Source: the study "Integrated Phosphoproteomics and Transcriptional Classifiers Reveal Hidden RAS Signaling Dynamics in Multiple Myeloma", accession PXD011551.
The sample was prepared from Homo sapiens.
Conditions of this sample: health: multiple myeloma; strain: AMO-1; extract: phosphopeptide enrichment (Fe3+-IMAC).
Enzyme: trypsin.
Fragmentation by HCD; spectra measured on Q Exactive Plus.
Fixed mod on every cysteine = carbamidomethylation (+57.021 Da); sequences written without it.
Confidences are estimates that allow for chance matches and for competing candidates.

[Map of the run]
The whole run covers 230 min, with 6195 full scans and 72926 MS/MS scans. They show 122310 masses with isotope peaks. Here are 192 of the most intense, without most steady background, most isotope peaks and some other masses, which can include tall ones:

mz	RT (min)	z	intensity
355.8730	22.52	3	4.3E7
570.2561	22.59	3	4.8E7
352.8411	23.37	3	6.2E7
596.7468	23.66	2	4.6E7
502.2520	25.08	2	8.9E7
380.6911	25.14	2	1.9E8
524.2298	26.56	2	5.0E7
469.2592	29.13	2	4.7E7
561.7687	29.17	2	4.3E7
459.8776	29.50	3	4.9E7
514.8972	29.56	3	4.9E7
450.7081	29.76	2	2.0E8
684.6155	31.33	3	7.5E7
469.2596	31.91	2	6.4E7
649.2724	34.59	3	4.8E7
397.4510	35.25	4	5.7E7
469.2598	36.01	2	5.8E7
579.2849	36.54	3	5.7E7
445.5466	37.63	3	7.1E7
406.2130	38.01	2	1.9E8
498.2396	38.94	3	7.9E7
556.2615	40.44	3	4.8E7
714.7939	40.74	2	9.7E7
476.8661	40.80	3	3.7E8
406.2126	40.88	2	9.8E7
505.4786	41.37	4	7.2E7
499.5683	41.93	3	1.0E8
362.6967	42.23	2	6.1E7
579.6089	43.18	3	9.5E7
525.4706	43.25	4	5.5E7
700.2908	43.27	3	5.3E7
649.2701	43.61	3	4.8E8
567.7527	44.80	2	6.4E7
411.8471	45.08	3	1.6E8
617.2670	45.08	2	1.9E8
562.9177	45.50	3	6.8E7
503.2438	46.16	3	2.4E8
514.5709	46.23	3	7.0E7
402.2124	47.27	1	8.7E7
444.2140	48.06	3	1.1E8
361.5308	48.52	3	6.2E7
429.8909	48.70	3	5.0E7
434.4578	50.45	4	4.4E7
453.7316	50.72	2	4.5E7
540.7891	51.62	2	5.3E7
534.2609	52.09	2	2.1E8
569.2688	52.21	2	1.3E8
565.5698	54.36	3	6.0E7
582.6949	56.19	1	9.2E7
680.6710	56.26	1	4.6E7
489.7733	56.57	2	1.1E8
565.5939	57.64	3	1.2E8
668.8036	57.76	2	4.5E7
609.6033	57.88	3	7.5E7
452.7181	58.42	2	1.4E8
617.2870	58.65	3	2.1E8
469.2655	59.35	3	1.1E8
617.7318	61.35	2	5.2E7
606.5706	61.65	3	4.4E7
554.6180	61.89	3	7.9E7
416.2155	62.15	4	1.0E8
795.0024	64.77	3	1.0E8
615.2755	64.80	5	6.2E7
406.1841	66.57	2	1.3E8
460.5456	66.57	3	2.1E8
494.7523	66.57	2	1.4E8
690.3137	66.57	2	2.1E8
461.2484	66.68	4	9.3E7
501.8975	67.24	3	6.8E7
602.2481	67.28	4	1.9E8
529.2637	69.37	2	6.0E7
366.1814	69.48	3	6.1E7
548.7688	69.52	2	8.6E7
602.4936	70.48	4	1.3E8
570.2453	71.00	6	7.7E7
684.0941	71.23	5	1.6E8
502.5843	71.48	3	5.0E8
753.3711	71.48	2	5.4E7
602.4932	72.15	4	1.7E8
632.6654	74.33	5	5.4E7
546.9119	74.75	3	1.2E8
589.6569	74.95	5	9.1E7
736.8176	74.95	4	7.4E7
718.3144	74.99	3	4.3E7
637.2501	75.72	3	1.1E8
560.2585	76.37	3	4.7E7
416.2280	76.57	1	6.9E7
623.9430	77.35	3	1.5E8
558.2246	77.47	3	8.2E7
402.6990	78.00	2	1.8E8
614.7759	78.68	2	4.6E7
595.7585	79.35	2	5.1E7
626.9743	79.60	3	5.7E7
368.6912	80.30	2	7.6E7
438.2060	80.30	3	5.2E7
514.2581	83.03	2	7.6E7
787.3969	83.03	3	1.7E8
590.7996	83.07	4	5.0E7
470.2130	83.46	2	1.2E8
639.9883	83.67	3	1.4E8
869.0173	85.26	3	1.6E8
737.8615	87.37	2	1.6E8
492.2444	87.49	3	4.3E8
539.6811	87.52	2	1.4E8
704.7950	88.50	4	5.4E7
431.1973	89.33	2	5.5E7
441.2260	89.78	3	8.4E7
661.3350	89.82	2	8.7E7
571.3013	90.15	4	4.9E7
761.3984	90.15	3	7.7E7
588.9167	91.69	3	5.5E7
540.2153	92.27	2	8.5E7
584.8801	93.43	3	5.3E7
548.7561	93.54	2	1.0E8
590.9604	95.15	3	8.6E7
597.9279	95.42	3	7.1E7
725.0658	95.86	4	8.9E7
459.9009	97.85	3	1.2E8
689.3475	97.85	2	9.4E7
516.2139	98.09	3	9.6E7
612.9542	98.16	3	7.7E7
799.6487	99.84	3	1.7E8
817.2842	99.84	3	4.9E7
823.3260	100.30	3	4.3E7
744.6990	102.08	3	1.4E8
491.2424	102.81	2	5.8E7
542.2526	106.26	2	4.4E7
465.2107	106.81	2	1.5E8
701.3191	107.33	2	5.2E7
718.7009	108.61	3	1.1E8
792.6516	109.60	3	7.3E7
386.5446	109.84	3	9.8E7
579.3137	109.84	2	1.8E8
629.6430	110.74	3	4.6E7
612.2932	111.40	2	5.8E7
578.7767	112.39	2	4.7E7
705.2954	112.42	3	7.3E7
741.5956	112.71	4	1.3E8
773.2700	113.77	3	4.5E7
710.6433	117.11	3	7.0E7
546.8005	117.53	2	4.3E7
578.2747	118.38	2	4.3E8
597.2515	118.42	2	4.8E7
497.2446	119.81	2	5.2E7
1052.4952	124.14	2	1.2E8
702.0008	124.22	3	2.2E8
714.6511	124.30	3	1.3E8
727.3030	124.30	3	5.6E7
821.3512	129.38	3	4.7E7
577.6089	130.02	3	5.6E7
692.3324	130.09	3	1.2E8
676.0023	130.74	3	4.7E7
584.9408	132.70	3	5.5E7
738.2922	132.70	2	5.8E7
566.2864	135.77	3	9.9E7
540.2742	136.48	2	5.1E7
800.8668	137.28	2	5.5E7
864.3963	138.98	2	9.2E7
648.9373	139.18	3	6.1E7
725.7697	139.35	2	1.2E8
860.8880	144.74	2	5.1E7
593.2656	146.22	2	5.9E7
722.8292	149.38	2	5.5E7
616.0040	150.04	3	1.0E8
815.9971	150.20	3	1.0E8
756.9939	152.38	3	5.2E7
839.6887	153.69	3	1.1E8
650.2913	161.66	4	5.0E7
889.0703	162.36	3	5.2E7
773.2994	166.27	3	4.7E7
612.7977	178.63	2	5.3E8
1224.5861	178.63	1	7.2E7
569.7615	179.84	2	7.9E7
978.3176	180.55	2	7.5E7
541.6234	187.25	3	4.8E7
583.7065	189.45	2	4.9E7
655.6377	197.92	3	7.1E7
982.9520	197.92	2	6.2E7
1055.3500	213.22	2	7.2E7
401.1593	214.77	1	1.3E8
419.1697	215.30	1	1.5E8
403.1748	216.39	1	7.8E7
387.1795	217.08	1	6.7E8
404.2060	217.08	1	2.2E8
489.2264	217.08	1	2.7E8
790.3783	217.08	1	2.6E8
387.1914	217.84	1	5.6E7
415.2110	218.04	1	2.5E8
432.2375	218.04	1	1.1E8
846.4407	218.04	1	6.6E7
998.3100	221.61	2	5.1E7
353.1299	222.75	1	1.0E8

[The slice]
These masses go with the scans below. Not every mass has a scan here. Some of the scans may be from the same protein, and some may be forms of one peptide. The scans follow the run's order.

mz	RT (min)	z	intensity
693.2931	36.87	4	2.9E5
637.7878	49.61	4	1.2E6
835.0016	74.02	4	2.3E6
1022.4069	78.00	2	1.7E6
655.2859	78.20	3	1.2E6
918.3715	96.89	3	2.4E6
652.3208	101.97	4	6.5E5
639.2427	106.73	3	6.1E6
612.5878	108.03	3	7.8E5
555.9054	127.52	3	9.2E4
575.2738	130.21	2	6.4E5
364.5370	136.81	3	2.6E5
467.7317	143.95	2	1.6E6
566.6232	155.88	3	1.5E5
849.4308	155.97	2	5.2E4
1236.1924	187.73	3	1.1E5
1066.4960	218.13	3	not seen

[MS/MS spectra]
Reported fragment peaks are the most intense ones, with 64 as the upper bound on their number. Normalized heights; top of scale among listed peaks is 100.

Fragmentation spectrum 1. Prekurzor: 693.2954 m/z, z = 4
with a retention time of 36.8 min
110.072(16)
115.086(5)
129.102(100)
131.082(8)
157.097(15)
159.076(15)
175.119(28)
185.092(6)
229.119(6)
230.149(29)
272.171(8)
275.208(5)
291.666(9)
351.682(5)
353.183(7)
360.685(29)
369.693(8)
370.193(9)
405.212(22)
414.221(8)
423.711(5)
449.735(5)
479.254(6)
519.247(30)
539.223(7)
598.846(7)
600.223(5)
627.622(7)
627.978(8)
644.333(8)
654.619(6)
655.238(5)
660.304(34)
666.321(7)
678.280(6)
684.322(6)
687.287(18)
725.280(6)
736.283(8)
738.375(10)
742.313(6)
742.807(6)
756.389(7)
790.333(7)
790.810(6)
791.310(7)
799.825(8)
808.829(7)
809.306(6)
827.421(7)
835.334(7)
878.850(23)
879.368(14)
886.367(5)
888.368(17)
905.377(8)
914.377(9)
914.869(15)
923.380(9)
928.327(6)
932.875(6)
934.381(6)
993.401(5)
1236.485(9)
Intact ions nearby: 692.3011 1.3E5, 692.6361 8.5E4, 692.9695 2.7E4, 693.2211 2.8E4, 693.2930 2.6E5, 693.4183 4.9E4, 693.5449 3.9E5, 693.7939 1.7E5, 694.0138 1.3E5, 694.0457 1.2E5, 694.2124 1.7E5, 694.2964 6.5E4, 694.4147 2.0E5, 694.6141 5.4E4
Match: TKSPPASSAASADQHSQSGSS(ph)SDNTER
Posterior probability: 0.45
Alternatives: TKSPPASSAASADQHSQSGSSS(ph)DNTER - 0.40; TKSPPASSAASADQHSQSGS(ph)SSDNTER - 0.05
From: YY1-associated factor 2 (YAF2, Q8IY57)
Fragment assignments under the best match: 110.07 immonium H | 175.12 y1 | 230.15 b2 | 291.67 b6++ | 353.18 int(SPPA) | 369.69 b8-H2O++ | 405.21 y3 | 414.22 b9++ | 449.74 b10++ | 519.25 y4 | 687.29 y13-H3PO4++ | 736.28 y13++ | 738.38 b8-H2O | 756.39 b8 | 790.33 y7-H3PO4 | 791.31 y14-H2O++ | 808.83 y15-H3PO4++ | 827.42 b9 | 923.38 y18-H3PO4++ | 928.33 y17-NH3++ | 934.38 y9-H3PO4 | 1236.49 y12-H3PO4

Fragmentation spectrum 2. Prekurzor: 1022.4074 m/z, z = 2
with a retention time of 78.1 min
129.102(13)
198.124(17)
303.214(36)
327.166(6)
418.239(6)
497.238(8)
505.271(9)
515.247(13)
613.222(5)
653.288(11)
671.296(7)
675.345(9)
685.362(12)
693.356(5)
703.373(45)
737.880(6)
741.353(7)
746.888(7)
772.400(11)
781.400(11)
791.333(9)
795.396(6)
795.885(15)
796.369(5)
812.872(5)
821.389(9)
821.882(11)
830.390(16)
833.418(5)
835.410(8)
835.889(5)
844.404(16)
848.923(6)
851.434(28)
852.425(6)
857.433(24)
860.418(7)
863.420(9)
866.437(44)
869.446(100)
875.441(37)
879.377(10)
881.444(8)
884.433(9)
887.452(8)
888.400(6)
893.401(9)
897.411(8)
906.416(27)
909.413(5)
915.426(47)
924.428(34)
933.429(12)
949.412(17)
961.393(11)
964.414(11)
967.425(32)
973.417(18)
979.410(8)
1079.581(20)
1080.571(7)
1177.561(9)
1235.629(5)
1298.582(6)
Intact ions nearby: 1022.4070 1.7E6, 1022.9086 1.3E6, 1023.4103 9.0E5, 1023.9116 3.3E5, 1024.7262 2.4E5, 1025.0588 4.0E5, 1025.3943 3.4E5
Match: TSS(ph)KESS(ph)PIPS(ph)PTSDRK
Posterior probability: 0.40
Alternatives: TSS(ph)KES(ph)SPIPS(ph)PTSDRK - 0.35; T(ph)SSKESS(ph)PIPS(ph)PTSDRK - 0.05; T(ph)SSKES(ph)SPIPS(ph)PTSDRK - 0.05
From: Spectrin beta chain, non-erythrocytic 1 (SPTBN1, Q01082)
Fragment assignments under the best match: 129.10 y1-H2O | 303.21 y2 | 418.24 y3 | 505.27 y4 | 515.25 b5-H3PO4 | 613.22 b5 | 685.36 y6-H2O | 703.37 y6 | 772.40 y7-H3PO4 | 795.89 y14-H3PO4++ | 869.45 y8-H3PO4 | 879.38 y15-H3PO4++ | 949.41 y8-H2O | 967.43 y8 | 973.42 p-H3PO4++ | 979.41 b9-H3PO4 | 1079.58 y10-H3PO4 | 1177.56 y10

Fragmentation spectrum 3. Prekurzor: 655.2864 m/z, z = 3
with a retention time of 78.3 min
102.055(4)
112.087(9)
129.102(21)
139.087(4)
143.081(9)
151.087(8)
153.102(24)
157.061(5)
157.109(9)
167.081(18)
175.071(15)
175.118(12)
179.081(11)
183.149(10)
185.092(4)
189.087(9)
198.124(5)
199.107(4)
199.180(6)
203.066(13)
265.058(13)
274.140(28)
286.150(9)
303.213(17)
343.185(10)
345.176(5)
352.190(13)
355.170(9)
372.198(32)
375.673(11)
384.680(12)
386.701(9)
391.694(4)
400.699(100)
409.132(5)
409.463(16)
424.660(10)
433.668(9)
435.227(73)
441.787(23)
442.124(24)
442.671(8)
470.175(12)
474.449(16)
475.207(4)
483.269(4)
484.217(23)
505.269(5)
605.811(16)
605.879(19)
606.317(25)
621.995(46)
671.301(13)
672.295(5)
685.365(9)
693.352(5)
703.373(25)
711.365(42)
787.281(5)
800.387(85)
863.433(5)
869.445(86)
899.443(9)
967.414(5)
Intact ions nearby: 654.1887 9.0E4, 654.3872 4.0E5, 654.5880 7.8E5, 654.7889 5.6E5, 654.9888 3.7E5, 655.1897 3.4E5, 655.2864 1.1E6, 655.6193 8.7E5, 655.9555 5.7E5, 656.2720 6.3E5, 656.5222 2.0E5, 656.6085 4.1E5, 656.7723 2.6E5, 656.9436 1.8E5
Match: TSSKESS(ph)PIPS(ph)PTSDRK
Posterior probability: 0.50
Alternatives: TSS(ph)KESSPIPS(ph)PTSDRK - 0.25; TSSKES(ph)SPIPS(ph)PTSDRK - 0.15
From: Spectrin beta chain, non-erythrocytic 1 (SPTBN1, Q01082)
Fragment assignments under the best match: 102.06 immonium E | 112.09 immonium R-NH3 | 129.10 y1-H2O | 189.09 b2 | 303.21 y2 | 343.19 y6-H2O++ | 345.18 int(SKE) | 352.19 y6++ | 386.70 y7-H3PO4++ | 433.67 b8-H2O++ | 435.23 y8-H3PO4++ | 442.67 b8++ | 475.21 y8-H2O++ | 484.22 y8++ | 505.27 y4 | 606.32 y5 | 685.37 y6-H2O | 703.37 y6 | 787.28 b7 | 869.45 y8-H3PO4 | 899.44 b9-H3PO4 | 967.41 y8

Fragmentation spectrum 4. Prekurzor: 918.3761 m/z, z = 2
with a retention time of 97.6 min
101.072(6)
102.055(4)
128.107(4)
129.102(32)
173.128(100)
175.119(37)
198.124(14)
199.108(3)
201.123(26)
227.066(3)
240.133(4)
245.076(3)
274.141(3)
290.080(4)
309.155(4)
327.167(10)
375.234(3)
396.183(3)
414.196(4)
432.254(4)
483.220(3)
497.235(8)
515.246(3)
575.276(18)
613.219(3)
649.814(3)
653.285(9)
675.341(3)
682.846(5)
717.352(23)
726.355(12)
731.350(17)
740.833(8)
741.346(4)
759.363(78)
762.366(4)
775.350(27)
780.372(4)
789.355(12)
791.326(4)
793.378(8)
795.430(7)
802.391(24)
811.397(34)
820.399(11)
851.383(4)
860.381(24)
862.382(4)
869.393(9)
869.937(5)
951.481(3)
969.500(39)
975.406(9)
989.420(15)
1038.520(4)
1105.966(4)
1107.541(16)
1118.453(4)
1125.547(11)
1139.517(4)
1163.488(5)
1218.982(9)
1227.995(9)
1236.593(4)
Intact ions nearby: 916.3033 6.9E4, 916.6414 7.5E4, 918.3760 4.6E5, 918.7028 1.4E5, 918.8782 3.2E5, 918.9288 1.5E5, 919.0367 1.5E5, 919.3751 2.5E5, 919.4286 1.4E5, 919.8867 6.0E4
Match: TSS(ph)KESS(ph)PIPSPTSDR
Posterior probability: 0.65
Alternatives: TSS(ph)KES(ph)SPIPSPTSDR - 0.20; T(ph)SSKESS(ph)PIPSPTSDR - 0.05; TS(ph)SKESS(ph)PIPSPTSDR - 0.05
From: Spectrin beta chain, non-erythrocytic 1 (SPTBN1, Q01082)
Fragment assignments under the best match: 102.06 immonium E | 175.12 y1 | 515.25 b5-H3PO4 | 575.28 y5 | 613.22 b5 | 740.83 y13++ | 741.35 y7-H2O | 759.36 y7 | 775.35 y14-H3PO4++ | 869.39 p-H3PO4++ | 951.48 y9-H2O | 969.50 y9 | 1038.52 y10-H3PO4 | 1125.55 y11-H3PO4 | 1163.49 b11-H3PO4

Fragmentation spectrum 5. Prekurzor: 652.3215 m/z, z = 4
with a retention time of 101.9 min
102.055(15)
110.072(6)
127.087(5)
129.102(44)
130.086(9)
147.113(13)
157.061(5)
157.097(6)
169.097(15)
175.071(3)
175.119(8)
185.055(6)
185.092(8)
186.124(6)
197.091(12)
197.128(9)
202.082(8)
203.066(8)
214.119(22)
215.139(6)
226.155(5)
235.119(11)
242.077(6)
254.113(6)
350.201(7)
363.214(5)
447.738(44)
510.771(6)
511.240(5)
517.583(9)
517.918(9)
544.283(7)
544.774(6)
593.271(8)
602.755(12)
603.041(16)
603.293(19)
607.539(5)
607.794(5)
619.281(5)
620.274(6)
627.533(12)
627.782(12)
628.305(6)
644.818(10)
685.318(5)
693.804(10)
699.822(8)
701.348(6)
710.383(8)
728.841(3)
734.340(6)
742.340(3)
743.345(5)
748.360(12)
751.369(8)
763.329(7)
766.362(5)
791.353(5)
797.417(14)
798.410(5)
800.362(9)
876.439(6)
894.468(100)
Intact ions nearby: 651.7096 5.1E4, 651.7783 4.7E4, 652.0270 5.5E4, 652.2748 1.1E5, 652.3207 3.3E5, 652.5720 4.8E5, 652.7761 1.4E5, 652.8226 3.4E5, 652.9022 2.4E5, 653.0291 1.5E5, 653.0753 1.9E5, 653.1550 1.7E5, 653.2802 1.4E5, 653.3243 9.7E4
Match: VNPHKVS(ph)PASSVDSNIPSSQGYKK
Posterior probability: 0.65
Alternatives: VNPHKVSPAS(ph)SVDSNIPSSQGYKK - 0.10; VNPHKVSPASS(ph)VDSNIPSSQGYKK - 0.10
From: AF4/FMR2 family member 4 (AFF4, Q9UHB7)
Fragment assignments under the best match: 110.07 immonium H | 129.10 y1-H2O | 130.09 y1-NH3 | 147.11 y1 | 157.06 int(SS-H2O) | 157.10 int(PS-CO) | 169.10 int(PA) | 175.07 int(SS) | 185.06 int(DS-H2O) | 185.09 int(PS) | 186.12 a2 | 197.09 b2-NH3 | 202.08 int(SN) | 203.07 int(DS) | 214.12 b2 | 235.12 int(PH) | 363.21 int(PHK) | 447.74 y8++ | 699.82 b13++ | 710.38 y6 | 734.34 b14-H2O++ | 743.35 b14++ | 751.37 b15-H3PO4++ | 791.35 b15-H2O++ | 797.42 y7 | 800.36 b15++ | 894.47 y8

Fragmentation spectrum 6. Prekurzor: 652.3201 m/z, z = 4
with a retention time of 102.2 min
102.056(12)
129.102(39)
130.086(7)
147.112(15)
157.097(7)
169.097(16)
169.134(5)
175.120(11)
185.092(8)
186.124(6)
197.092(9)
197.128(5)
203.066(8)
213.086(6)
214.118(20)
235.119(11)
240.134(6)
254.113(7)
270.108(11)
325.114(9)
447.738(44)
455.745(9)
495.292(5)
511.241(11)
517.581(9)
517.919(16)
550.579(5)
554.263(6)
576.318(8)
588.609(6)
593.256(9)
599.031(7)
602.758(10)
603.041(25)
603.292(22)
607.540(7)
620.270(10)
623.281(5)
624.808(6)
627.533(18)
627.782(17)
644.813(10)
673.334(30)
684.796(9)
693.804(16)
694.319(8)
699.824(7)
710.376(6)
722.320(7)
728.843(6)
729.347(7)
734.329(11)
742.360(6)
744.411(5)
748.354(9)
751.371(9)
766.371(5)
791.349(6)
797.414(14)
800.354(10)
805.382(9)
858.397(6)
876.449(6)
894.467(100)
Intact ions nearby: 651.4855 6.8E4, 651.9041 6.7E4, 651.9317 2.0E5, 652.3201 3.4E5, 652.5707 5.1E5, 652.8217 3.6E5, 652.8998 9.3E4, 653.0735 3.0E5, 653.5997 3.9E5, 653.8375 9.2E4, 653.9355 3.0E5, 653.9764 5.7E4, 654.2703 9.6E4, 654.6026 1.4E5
Match: VNPHKVS(ph)PASSVDSNIPSSQGYKK
Posterior probability: 0.65
Alternatives: VNPHKVSPAS(ph)SVDSNIPSSQGYKK - 0.10; VNPHKVSPASS(ph)VDSNIPSSQGYKK - 0.10
From: AF4/FMR2 family member 4 (AFF4, Q9UHB7)
Fragment assignments under the best match: 129.10 y1-H2O | 130.09 y1-NH3 | 147.11 y1 | 186.12 a2 | 197.09 b2-NH3 | 214.12 b2 | 447.74 y8++ | 495.29 y4 | 576.32 b5 | 620.27 int(PSSQGY) | 699.82 b13++ | 710.38 y6 | 734.33 b14-H2O++ | 744.41 b7-H3PO4 | 751.37 b15-H3PO4++ | 791.35 b15-H2O++ | 797.41 y7 | 800.35 b15++ | 876.45 y8-H2O | 894.47 y8

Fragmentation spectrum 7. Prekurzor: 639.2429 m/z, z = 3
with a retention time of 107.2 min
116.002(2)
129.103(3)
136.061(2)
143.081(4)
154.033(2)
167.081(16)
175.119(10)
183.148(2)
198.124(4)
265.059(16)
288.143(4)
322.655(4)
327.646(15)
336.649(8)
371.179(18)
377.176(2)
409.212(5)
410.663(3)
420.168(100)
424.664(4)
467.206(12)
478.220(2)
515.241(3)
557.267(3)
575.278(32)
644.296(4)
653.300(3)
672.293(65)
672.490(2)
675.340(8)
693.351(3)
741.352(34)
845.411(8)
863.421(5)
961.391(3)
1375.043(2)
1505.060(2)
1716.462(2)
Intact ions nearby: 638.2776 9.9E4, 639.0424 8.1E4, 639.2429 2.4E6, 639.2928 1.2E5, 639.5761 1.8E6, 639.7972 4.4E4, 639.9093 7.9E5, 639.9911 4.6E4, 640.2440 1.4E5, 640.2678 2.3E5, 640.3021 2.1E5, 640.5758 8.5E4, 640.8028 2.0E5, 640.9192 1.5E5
Match: TS(ph)SKESS(ph)PIPS(ph)PTSDR
Posterior probability: 0.25
Alternatives: TSS(ph)KESS(ph)PIPS(ph)PTSDR - 0.15; TSSKES(ph)S(ph)PIPS(ph)PTSDR - 0.15; T(ph)SSKESS(ph)PIPS(ph)PTSDR - 0.15
From: Spectrin beta chain, non-erythrocytic 1 (SPTBN1, Q01082), if the peptide is right
Fragment assignments under the best match: 175.12 y1 | 265.06 int(S(ph)P) | 288.14 y5++ | 322.66 y6-H3PO4++ | 371.18 y7-H3PO4++ | 377.18 y3 | 420.17 y7++ | 515.24 b5-H3PO4 | 557.27 y5-H2O | 575.28 y5 | 644.30 y6-H3PO4 | 741.35 y7-H3PO4

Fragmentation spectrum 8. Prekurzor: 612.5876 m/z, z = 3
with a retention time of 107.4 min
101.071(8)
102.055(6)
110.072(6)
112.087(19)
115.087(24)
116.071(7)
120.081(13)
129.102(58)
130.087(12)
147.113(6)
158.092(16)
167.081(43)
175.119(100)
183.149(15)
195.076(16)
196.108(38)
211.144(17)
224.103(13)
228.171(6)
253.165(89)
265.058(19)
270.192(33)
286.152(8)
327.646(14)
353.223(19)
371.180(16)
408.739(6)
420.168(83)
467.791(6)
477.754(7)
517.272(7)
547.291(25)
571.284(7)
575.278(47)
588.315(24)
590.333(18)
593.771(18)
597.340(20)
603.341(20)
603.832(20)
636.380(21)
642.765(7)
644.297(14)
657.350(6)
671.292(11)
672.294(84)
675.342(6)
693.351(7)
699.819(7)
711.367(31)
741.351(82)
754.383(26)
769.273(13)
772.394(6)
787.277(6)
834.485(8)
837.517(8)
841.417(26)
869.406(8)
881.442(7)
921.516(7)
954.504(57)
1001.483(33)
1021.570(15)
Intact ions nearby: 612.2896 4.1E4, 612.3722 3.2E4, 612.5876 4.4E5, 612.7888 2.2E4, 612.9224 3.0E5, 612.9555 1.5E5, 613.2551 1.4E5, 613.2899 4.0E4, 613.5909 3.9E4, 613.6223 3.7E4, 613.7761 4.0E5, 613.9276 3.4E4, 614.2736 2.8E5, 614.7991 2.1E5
Match: TS(ph)SKESSPIPS(ph)PTSDR
Posterior probability: 0.30
Alternatives: TSSKESS(ph)PIPS(ph)PTSDR - 0.25; TSS(ph)KESSPIPS(ph)PTSDR - 0.20; TSSKES(ph)SPIPS(ph)PTSDR - 0.10
From: Spectrin beta chain, non-erythrocytic 1 (SPTBN1, Q01082)
Fragment assignments under the best match: 102.06 immonium E | 112.09 immonium R-NH3 | 158.09 y1-NH3 | 175.12 y1 | 371.18 y7-H3PO4++ | 420.17 y7++ | 575.28 y5 | 644.30 y6-H3PO4 | 741.35 y7-H3PO4 | 769.27 b7-H2O | 787.28 b7

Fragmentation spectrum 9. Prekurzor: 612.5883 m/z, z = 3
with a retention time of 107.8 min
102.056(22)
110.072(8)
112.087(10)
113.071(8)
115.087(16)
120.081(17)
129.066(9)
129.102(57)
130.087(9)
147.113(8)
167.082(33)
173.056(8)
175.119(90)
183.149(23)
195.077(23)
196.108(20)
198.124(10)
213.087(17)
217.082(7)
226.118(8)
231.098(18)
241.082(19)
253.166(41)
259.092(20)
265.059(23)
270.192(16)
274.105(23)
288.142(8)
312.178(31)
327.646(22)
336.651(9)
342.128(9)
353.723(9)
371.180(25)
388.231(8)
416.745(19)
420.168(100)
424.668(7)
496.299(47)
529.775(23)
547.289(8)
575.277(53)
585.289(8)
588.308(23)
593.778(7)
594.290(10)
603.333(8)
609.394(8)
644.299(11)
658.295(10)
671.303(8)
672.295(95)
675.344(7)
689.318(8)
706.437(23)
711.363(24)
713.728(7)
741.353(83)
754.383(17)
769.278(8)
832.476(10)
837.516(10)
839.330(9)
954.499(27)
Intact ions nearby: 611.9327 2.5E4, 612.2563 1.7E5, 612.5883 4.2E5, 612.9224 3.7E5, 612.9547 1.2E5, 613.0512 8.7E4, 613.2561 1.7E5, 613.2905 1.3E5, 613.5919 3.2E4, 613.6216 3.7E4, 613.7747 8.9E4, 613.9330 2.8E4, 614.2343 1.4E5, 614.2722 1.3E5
Match: TSSKESS(ph)PIPS(ph)PTSDR
Posterior probability: 0.40
Alternatives: TS(ph)SKESSPIPS(ph)PTSDR - 0.15; TSS(ph)KESSPIPS(ph)PTSDR - 0.15; TSSKES(ph)SPIPS(ph)PTSDR - 0.10
From: Spectrin beta chain, non-erythrocytic 1 (SPTBN1, Q01082)
Fragment assignments under the best match: 102.06 immonium E | 112.09 immonium R-NH3 | 175.12 y1 | 288.14 y5++ | 371.18 y7-H3PO4++ | 420.17 y7++ | 575.28 y5 | 644.30 y6-H3PO4 | 741.35 y7-H3PO4 | 769.28 b7-H2O | 839.33 y7

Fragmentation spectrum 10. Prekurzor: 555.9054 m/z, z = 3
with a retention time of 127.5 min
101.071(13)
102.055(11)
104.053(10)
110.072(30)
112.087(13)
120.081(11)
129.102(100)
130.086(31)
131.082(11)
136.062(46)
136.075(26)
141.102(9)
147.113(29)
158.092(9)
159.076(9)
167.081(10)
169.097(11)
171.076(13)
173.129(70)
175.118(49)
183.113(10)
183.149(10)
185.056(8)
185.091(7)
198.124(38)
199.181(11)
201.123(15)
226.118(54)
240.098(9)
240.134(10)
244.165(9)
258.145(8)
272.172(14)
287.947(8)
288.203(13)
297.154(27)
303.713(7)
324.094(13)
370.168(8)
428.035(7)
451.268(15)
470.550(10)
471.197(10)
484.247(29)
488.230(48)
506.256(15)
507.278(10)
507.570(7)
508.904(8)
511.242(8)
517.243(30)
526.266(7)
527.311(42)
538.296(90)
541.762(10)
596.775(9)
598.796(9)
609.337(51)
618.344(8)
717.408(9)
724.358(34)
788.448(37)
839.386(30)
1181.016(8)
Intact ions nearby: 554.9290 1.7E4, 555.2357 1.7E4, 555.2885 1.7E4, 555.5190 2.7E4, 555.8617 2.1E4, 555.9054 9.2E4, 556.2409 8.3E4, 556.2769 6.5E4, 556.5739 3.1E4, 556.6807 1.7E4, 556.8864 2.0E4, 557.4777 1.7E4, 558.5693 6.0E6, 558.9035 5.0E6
Match: S(ph)TSDLDKDDASYLR
Posterior probability: 0.50
Alternatives: ST(ph)SDLDKDDASYLR - 0.35; STS(ph)DLDKDDASYLR - 0.10
From: Centrosomal protein of 192 kDa (CEP192, Q8TEP8)
Fragment assignments under the best match: 112.09 immonium R-NH3 | 136.08 immonium Y | 158.09 y1-NH3 | 171.08 b2-H3PO4 | 175.12 y1 | 288.20 y2 | 451.27 y3 | 484.25 y8++ | 538.30 y4 | 541.76 y9++ | 609.34 y5 | 724.36 y6 | 839.39 y7

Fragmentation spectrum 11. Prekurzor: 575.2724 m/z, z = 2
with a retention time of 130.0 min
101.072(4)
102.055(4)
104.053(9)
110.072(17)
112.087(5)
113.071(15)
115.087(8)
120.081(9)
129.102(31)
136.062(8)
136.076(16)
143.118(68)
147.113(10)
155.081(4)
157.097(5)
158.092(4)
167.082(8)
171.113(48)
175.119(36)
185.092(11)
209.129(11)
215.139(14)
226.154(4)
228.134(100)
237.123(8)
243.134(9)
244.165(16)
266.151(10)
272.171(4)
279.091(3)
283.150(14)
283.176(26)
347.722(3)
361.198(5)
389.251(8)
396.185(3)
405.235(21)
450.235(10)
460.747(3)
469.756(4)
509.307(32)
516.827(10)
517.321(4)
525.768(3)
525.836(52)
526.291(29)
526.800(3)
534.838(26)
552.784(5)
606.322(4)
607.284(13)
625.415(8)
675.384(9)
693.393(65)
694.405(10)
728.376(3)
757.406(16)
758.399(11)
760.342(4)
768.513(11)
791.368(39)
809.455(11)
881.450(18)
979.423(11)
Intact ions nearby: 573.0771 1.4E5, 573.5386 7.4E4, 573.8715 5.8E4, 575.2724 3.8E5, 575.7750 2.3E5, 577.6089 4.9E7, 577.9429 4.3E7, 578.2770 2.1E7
Match: AVGMPSPVS(ph)PK
Posterior probability: 0.99
Alternatives: none in contention
From: AF4/FMR2 family member 4 (AFF4, Q9UHB7)
Fragment assignments: 104.05 immonium M | 129.10 y1-H2O | 143.12 a2 | 147.11 y1 | 157.10 int(VG) | 167.08 int(PS-H2O) | 171.11 b2 | 185.09 int(PS) | 226.15 y2-H2O | 228.13 b3 | 244.17 y2 | 396.19 y7++ | 509.31 y5-H3PO4 | 607.28 y5 | 693.39 y7-H3PO4 | 791.37 y7 | 881.45 y9-H3PO4 | 979.42 y9

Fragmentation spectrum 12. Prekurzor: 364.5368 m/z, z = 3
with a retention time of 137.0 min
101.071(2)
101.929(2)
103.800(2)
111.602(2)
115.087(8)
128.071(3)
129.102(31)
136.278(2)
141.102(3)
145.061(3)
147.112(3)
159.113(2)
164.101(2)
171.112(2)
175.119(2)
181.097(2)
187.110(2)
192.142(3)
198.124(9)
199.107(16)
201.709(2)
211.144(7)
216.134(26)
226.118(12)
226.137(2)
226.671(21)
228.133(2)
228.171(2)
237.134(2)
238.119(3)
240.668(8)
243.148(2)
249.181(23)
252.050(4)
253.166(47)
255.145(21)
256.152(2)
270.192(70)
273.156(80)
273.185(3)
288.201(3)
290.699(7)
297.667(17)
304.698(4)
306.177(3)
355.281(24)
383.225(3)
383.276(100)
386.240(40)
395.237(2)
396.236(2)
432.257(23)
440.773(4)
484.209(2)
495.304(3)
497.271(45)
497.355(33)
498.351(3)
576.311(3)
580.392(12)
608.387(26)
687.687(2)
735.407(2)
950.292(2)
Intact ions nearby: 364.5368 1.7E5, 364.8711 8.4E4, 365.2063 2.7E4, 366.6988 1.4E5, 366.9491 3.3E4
Match: LRLPQIGS(ph)K
Posterior probability: 0.99
Alternatives: none in contention
From: Ubiquitin carboxyl-terminal hydrolase 6 (USP6, P35125) (or a close relative)
Fragment assignments: 101.07 immonium Q | 129.10 y1-H2O | 147.11 y1 | 171.11 int(IG) | 192.14 b3++ | 198.12 int(PQ-CO) | 211.14 int(LP) | 216.13 y2-H3PO4 | 226.12 int(PQ) | 240.67 b4++ | 253.17 b2-NH3 | 270.19 b2 | 273.16 y3-H3PO4 | 304.70 b5++ | 306.18 y6-H3PO4++ | 355.28 a3 | 383.28 b3 | 386.24 y4-H3PO4 | 440.77 y8-H3PO4++ | 495.30 int(RLPQ) | 580.39 a5 | 608.39 b5

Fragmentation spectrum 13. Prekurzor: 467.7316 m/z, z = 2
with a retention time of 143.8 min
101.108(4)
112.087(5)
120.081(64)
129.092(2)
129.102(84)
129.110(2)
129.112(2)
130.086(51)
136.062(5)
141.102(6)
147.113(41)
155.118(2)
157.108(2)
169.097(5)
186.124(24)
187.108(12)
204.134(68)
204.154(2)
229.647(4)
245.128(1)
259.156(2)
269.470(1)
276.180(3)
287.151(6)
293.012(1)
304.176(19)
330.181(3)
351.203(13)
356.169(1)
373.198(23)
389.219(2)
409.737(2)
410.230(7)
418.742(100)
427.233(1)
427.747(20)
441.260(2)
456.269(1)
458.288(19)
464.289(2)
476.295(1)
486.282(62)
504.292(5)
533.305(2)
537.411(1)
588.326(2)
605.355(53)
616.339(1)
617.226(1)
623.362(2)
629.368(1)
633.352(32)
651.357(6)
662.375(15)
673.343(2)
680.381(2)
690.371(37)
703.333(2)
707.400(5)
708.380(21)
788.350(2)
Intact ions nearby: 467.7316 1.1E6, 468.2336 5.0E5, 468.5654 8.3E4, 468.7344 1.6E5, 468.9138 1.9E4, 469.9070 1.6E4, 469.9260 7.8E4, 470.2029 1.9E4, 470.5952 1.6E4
Match: RFS(ph)LFGK
Posterior probability: 0.95
Alternatives: none in contention
From: Spectrin beta chain, non-erythrocytic 1 (SPTBN1, Q01082) (or a close relative)
Fragment assignments: 101.11 immonium K | 112.09 immonium R-NH3 | 120.08 immonium F | 129.10 y1-H2O | 129.11 a1 | 130.09 y1-NH3 | 147.11 y1 | 186.12 y2-H2O | 187.11 y2-NH3 | 204.13 y2 | 276.18 a2 | 287.15 b2-NH3 | 304.18 b2 | 351.20 y3 | 373.20 b3-H3PO4 | 418.74 p-H3PO4++ | 464.29 y4 | 486.28 b4-H3PO4 | 533.31 y5-H3PO4 | 633.35 b5-H3PO4 | 680.38 y6-H3PO4 | 690.37 b6-H3PO4 | 788.35 b6

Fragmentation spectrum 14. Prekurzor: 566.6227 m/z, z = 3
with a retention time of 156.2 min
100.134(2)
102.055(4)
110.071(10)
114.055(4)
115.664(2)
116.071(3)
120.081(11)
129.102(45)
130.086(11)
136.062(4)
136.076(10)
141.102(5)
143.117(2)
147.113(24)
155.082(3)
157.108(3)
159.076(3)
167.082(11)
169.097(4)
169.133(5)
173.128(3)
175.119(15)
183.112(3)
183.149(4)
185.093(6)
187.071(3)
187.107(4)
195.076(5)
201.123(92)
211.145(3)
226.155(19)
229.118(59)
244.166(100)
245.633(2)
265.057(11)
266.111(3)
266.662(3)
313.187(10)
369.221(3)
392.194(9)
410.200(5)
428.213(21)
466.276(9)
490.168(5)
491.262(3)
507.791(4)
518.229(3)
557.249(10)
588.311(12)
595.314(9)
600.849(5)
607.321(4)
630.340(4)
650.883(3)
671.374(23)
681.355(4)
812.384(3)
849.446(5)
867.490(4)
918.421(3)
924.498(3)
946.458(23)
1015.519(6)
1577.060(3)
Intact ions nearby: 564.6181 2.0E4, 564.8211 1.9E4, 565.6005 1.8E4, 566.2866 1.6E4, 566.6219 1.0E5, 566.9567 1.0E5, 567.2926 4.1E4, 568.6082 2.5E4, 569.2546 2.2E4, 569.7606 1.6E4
Match: DLLPS(ph)PAGPVPSKDPK
Posterior probability: 0.90
Alternatives: none in contention
From: AF4/FMR2 family member 4 (AFF4, Q9UHB7)
Fragment assignments: 129.10 y1-H2O | 130.09 y1-NH3 | 141.10 int(PA-CO) | 147.11 y1 | 155.08 int(GP) | 167.08 int(PS-H2O) | 169.10 int(PA) | 183.15 int(LP-CO) | 185.09 int(PS) | 201.12 a2 | 211.15 int(LP) | 226.16 y2-H2O | 229.12 b2 | 244.17 y2 | 265.06 int(PS(ph)) | 313.19 int(PSK) | 428.21 int(PSKD) | 490.17 int(PS(ph)PAG) | 671.37 y6 | 867.49 y8

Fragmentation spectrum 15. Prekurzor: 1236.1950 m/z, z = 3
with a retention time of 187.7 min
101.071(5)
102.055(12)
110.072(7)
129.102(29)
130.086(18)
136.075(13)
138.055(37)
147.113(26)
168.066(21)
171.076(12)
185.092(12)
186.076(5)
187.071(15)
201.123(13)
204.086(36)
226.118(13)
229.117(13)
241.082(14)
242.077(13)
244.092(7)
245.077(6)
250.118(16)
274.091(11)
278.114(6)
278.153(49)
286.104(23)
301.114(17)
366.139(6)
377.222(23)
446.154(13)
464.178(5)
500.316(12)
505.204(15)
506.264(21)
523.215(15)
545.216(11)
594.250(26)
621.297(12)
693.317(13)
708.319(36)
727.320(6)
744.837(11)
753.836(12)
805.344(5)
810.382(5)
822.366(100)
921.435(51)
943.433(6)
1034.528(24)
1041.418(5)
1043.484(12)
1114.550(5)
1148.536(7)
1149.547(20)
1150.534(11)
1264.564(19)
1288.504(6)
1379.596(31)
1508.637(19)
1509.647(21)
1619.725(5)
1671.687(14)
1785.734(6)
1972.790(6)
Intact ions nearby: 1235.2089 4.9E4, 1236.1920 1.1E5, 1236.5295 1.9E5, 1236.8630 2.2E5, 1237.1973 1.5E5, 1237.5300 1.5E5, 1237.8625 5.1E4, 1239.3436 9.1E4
Match: TS(ph)DPSAAVNHVSSTTSLGENYEDDDLVNSDEVMK
Posterior probability: 0.45
Alternatives: TSDPSAAVNHVS(ph)STTSLGENYEDDDLVNSDEVMK - 0.15; TSDPS(ph)AAVNHVSSTTSLGENYEDDDLVNSDEVMK - 0.15; TSDPSAAVNHVSS(ph)TTSLGENYEDDDLVNSDEVMK - 0.05
From: Atlastin-2 (ATL2, Q8NHH9)
Fragment assignments under the best match: 102.06 immonium E | 110.07 immonium H | 129.10 y1-H2O | 130.09 y1-NH3 | 136.08 immonium Y | 147.11 y1 | 171.08 b2-H3PO4 | 185.09 int(PS) | 187.07 int(GE) | 201.12 int(SL) | 229.12 int(DL) | 244.09 int(EN) | 245.08 int(ED) | 250.12 int(NY-CO) | 278.11 int(NY) | 278.15 y2 | 286.10 b3-H3PO4 | 301.11 int(GEN) | 377.22 y3 | 446.15 int(NSDE) | 464.18 int(GENY) | 506.26 y4 | 621.30 y5 | 708.32 y6 | 805.34 y7-NH3 | 822.37 y7 | 921.44 y8 | 1034.53 y9 | 1148.54 b12-H3PO4 | 1149.55 y10 | 1264.56 y11 | 1379.60 y12 | 1508.64 y13 | 1509.65 y13 isotope | 1671.69 y14 | 1785.73 y15

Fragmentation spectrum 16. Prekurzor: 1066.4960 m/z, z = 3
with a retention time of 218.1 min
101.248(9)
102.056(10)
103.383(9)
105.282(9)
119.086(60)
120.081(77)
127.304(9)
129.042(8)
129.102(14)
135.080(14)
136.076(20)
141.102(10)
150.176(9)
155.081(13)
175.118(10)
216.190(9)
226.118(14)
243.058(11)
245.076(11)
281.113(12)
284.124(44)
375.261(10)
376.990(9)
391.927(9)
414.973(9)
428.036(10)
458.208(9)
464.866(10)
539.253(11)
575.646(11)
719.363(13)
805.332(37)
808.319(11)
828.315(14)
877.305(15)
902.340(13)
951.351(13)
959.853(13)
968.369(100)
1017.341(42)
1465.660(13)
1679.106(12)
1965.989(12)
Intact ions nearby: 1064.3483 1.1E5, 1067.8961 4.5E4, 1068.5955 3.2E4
Match: unidentified

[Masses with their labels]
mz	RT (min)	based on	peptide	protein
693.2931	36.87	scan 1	TKSPPASSAASADQHSQSGSS(ph)SDNTER (site uncertain)	YAF2
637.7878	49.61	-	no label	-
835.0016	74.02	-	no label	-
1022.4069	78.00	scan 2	TSS(ph)KESS(ph)PIPS(ph)PTSDRK (site uncertain)	SPTBN1
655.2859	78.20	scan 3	TSSKESS(ph)PIPS(ph)PTSDRK (site uncertain)	SPTBN1
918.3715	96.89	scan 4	TSS(ph)KESS(ph)PIPSPTSDR (site uncertain)	SPTBN1
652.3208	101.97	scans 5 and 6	VNPHKVS(ph)PASSVDSNIPSSQGYKK (site uncertain)	AFF4
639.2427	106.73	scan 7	TS(ph)SKESS(ph)PIPS(ph)PTSDR (only a guess)	SPTBN1, if the peptide is right
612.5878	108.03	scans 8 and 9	TSSKESS(ph)PIPS(ph)PTSDR (site uncertain)	SPTBN1
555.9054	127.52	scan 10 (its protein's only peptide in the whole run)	S(ph)TSDLDKDDASYLR (site uncertain)	CEP192 (rests on one peptide)
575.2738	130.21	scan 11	AVGMPSPVS(ph)PK	AFF4
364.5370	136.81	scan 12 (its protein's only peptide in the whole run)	LRLPQIGS(ph)K	USP6 (or a close relative) (rests on one peptide)
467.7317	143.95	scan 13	RFS(ph)LFGK	SPTBN1 (or a close relative)
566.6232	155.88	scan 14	DLLPS(ph)PAGPVPSKDPK	AFF4
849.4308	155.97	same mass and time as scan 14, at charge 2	DLLPS(ph)PAGPVPSKDPK	AFF4
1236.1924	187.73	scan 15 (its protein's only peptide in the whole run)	TS(ph)DPSAAVNHVSSTTSLGENYEDDDLVNSDEVMK (site uncertain)	ATL2 (rests on one peptide)
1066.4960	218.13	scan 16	no label	-

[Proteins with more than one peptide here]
- Scans 2, 3, 4, 8, 9 and 13: 3 peptides of Spectrin beta chain, non-erythrocytic 1 (SPTBN1, Q01082). These scans cover residues 2159-2175 and 2356-2362 of its 2364 residues. 1 of the peptides could also come from a close relative. Scan 7 may belong here too.
- Scans 5, 6, 11 and 14: 3 peptides of AF4/FMR2 family member 4 (AFF4, Q9UHB7). These scans cover residues 481-504, 810-825 and 1050-1060 of its 1163 residues.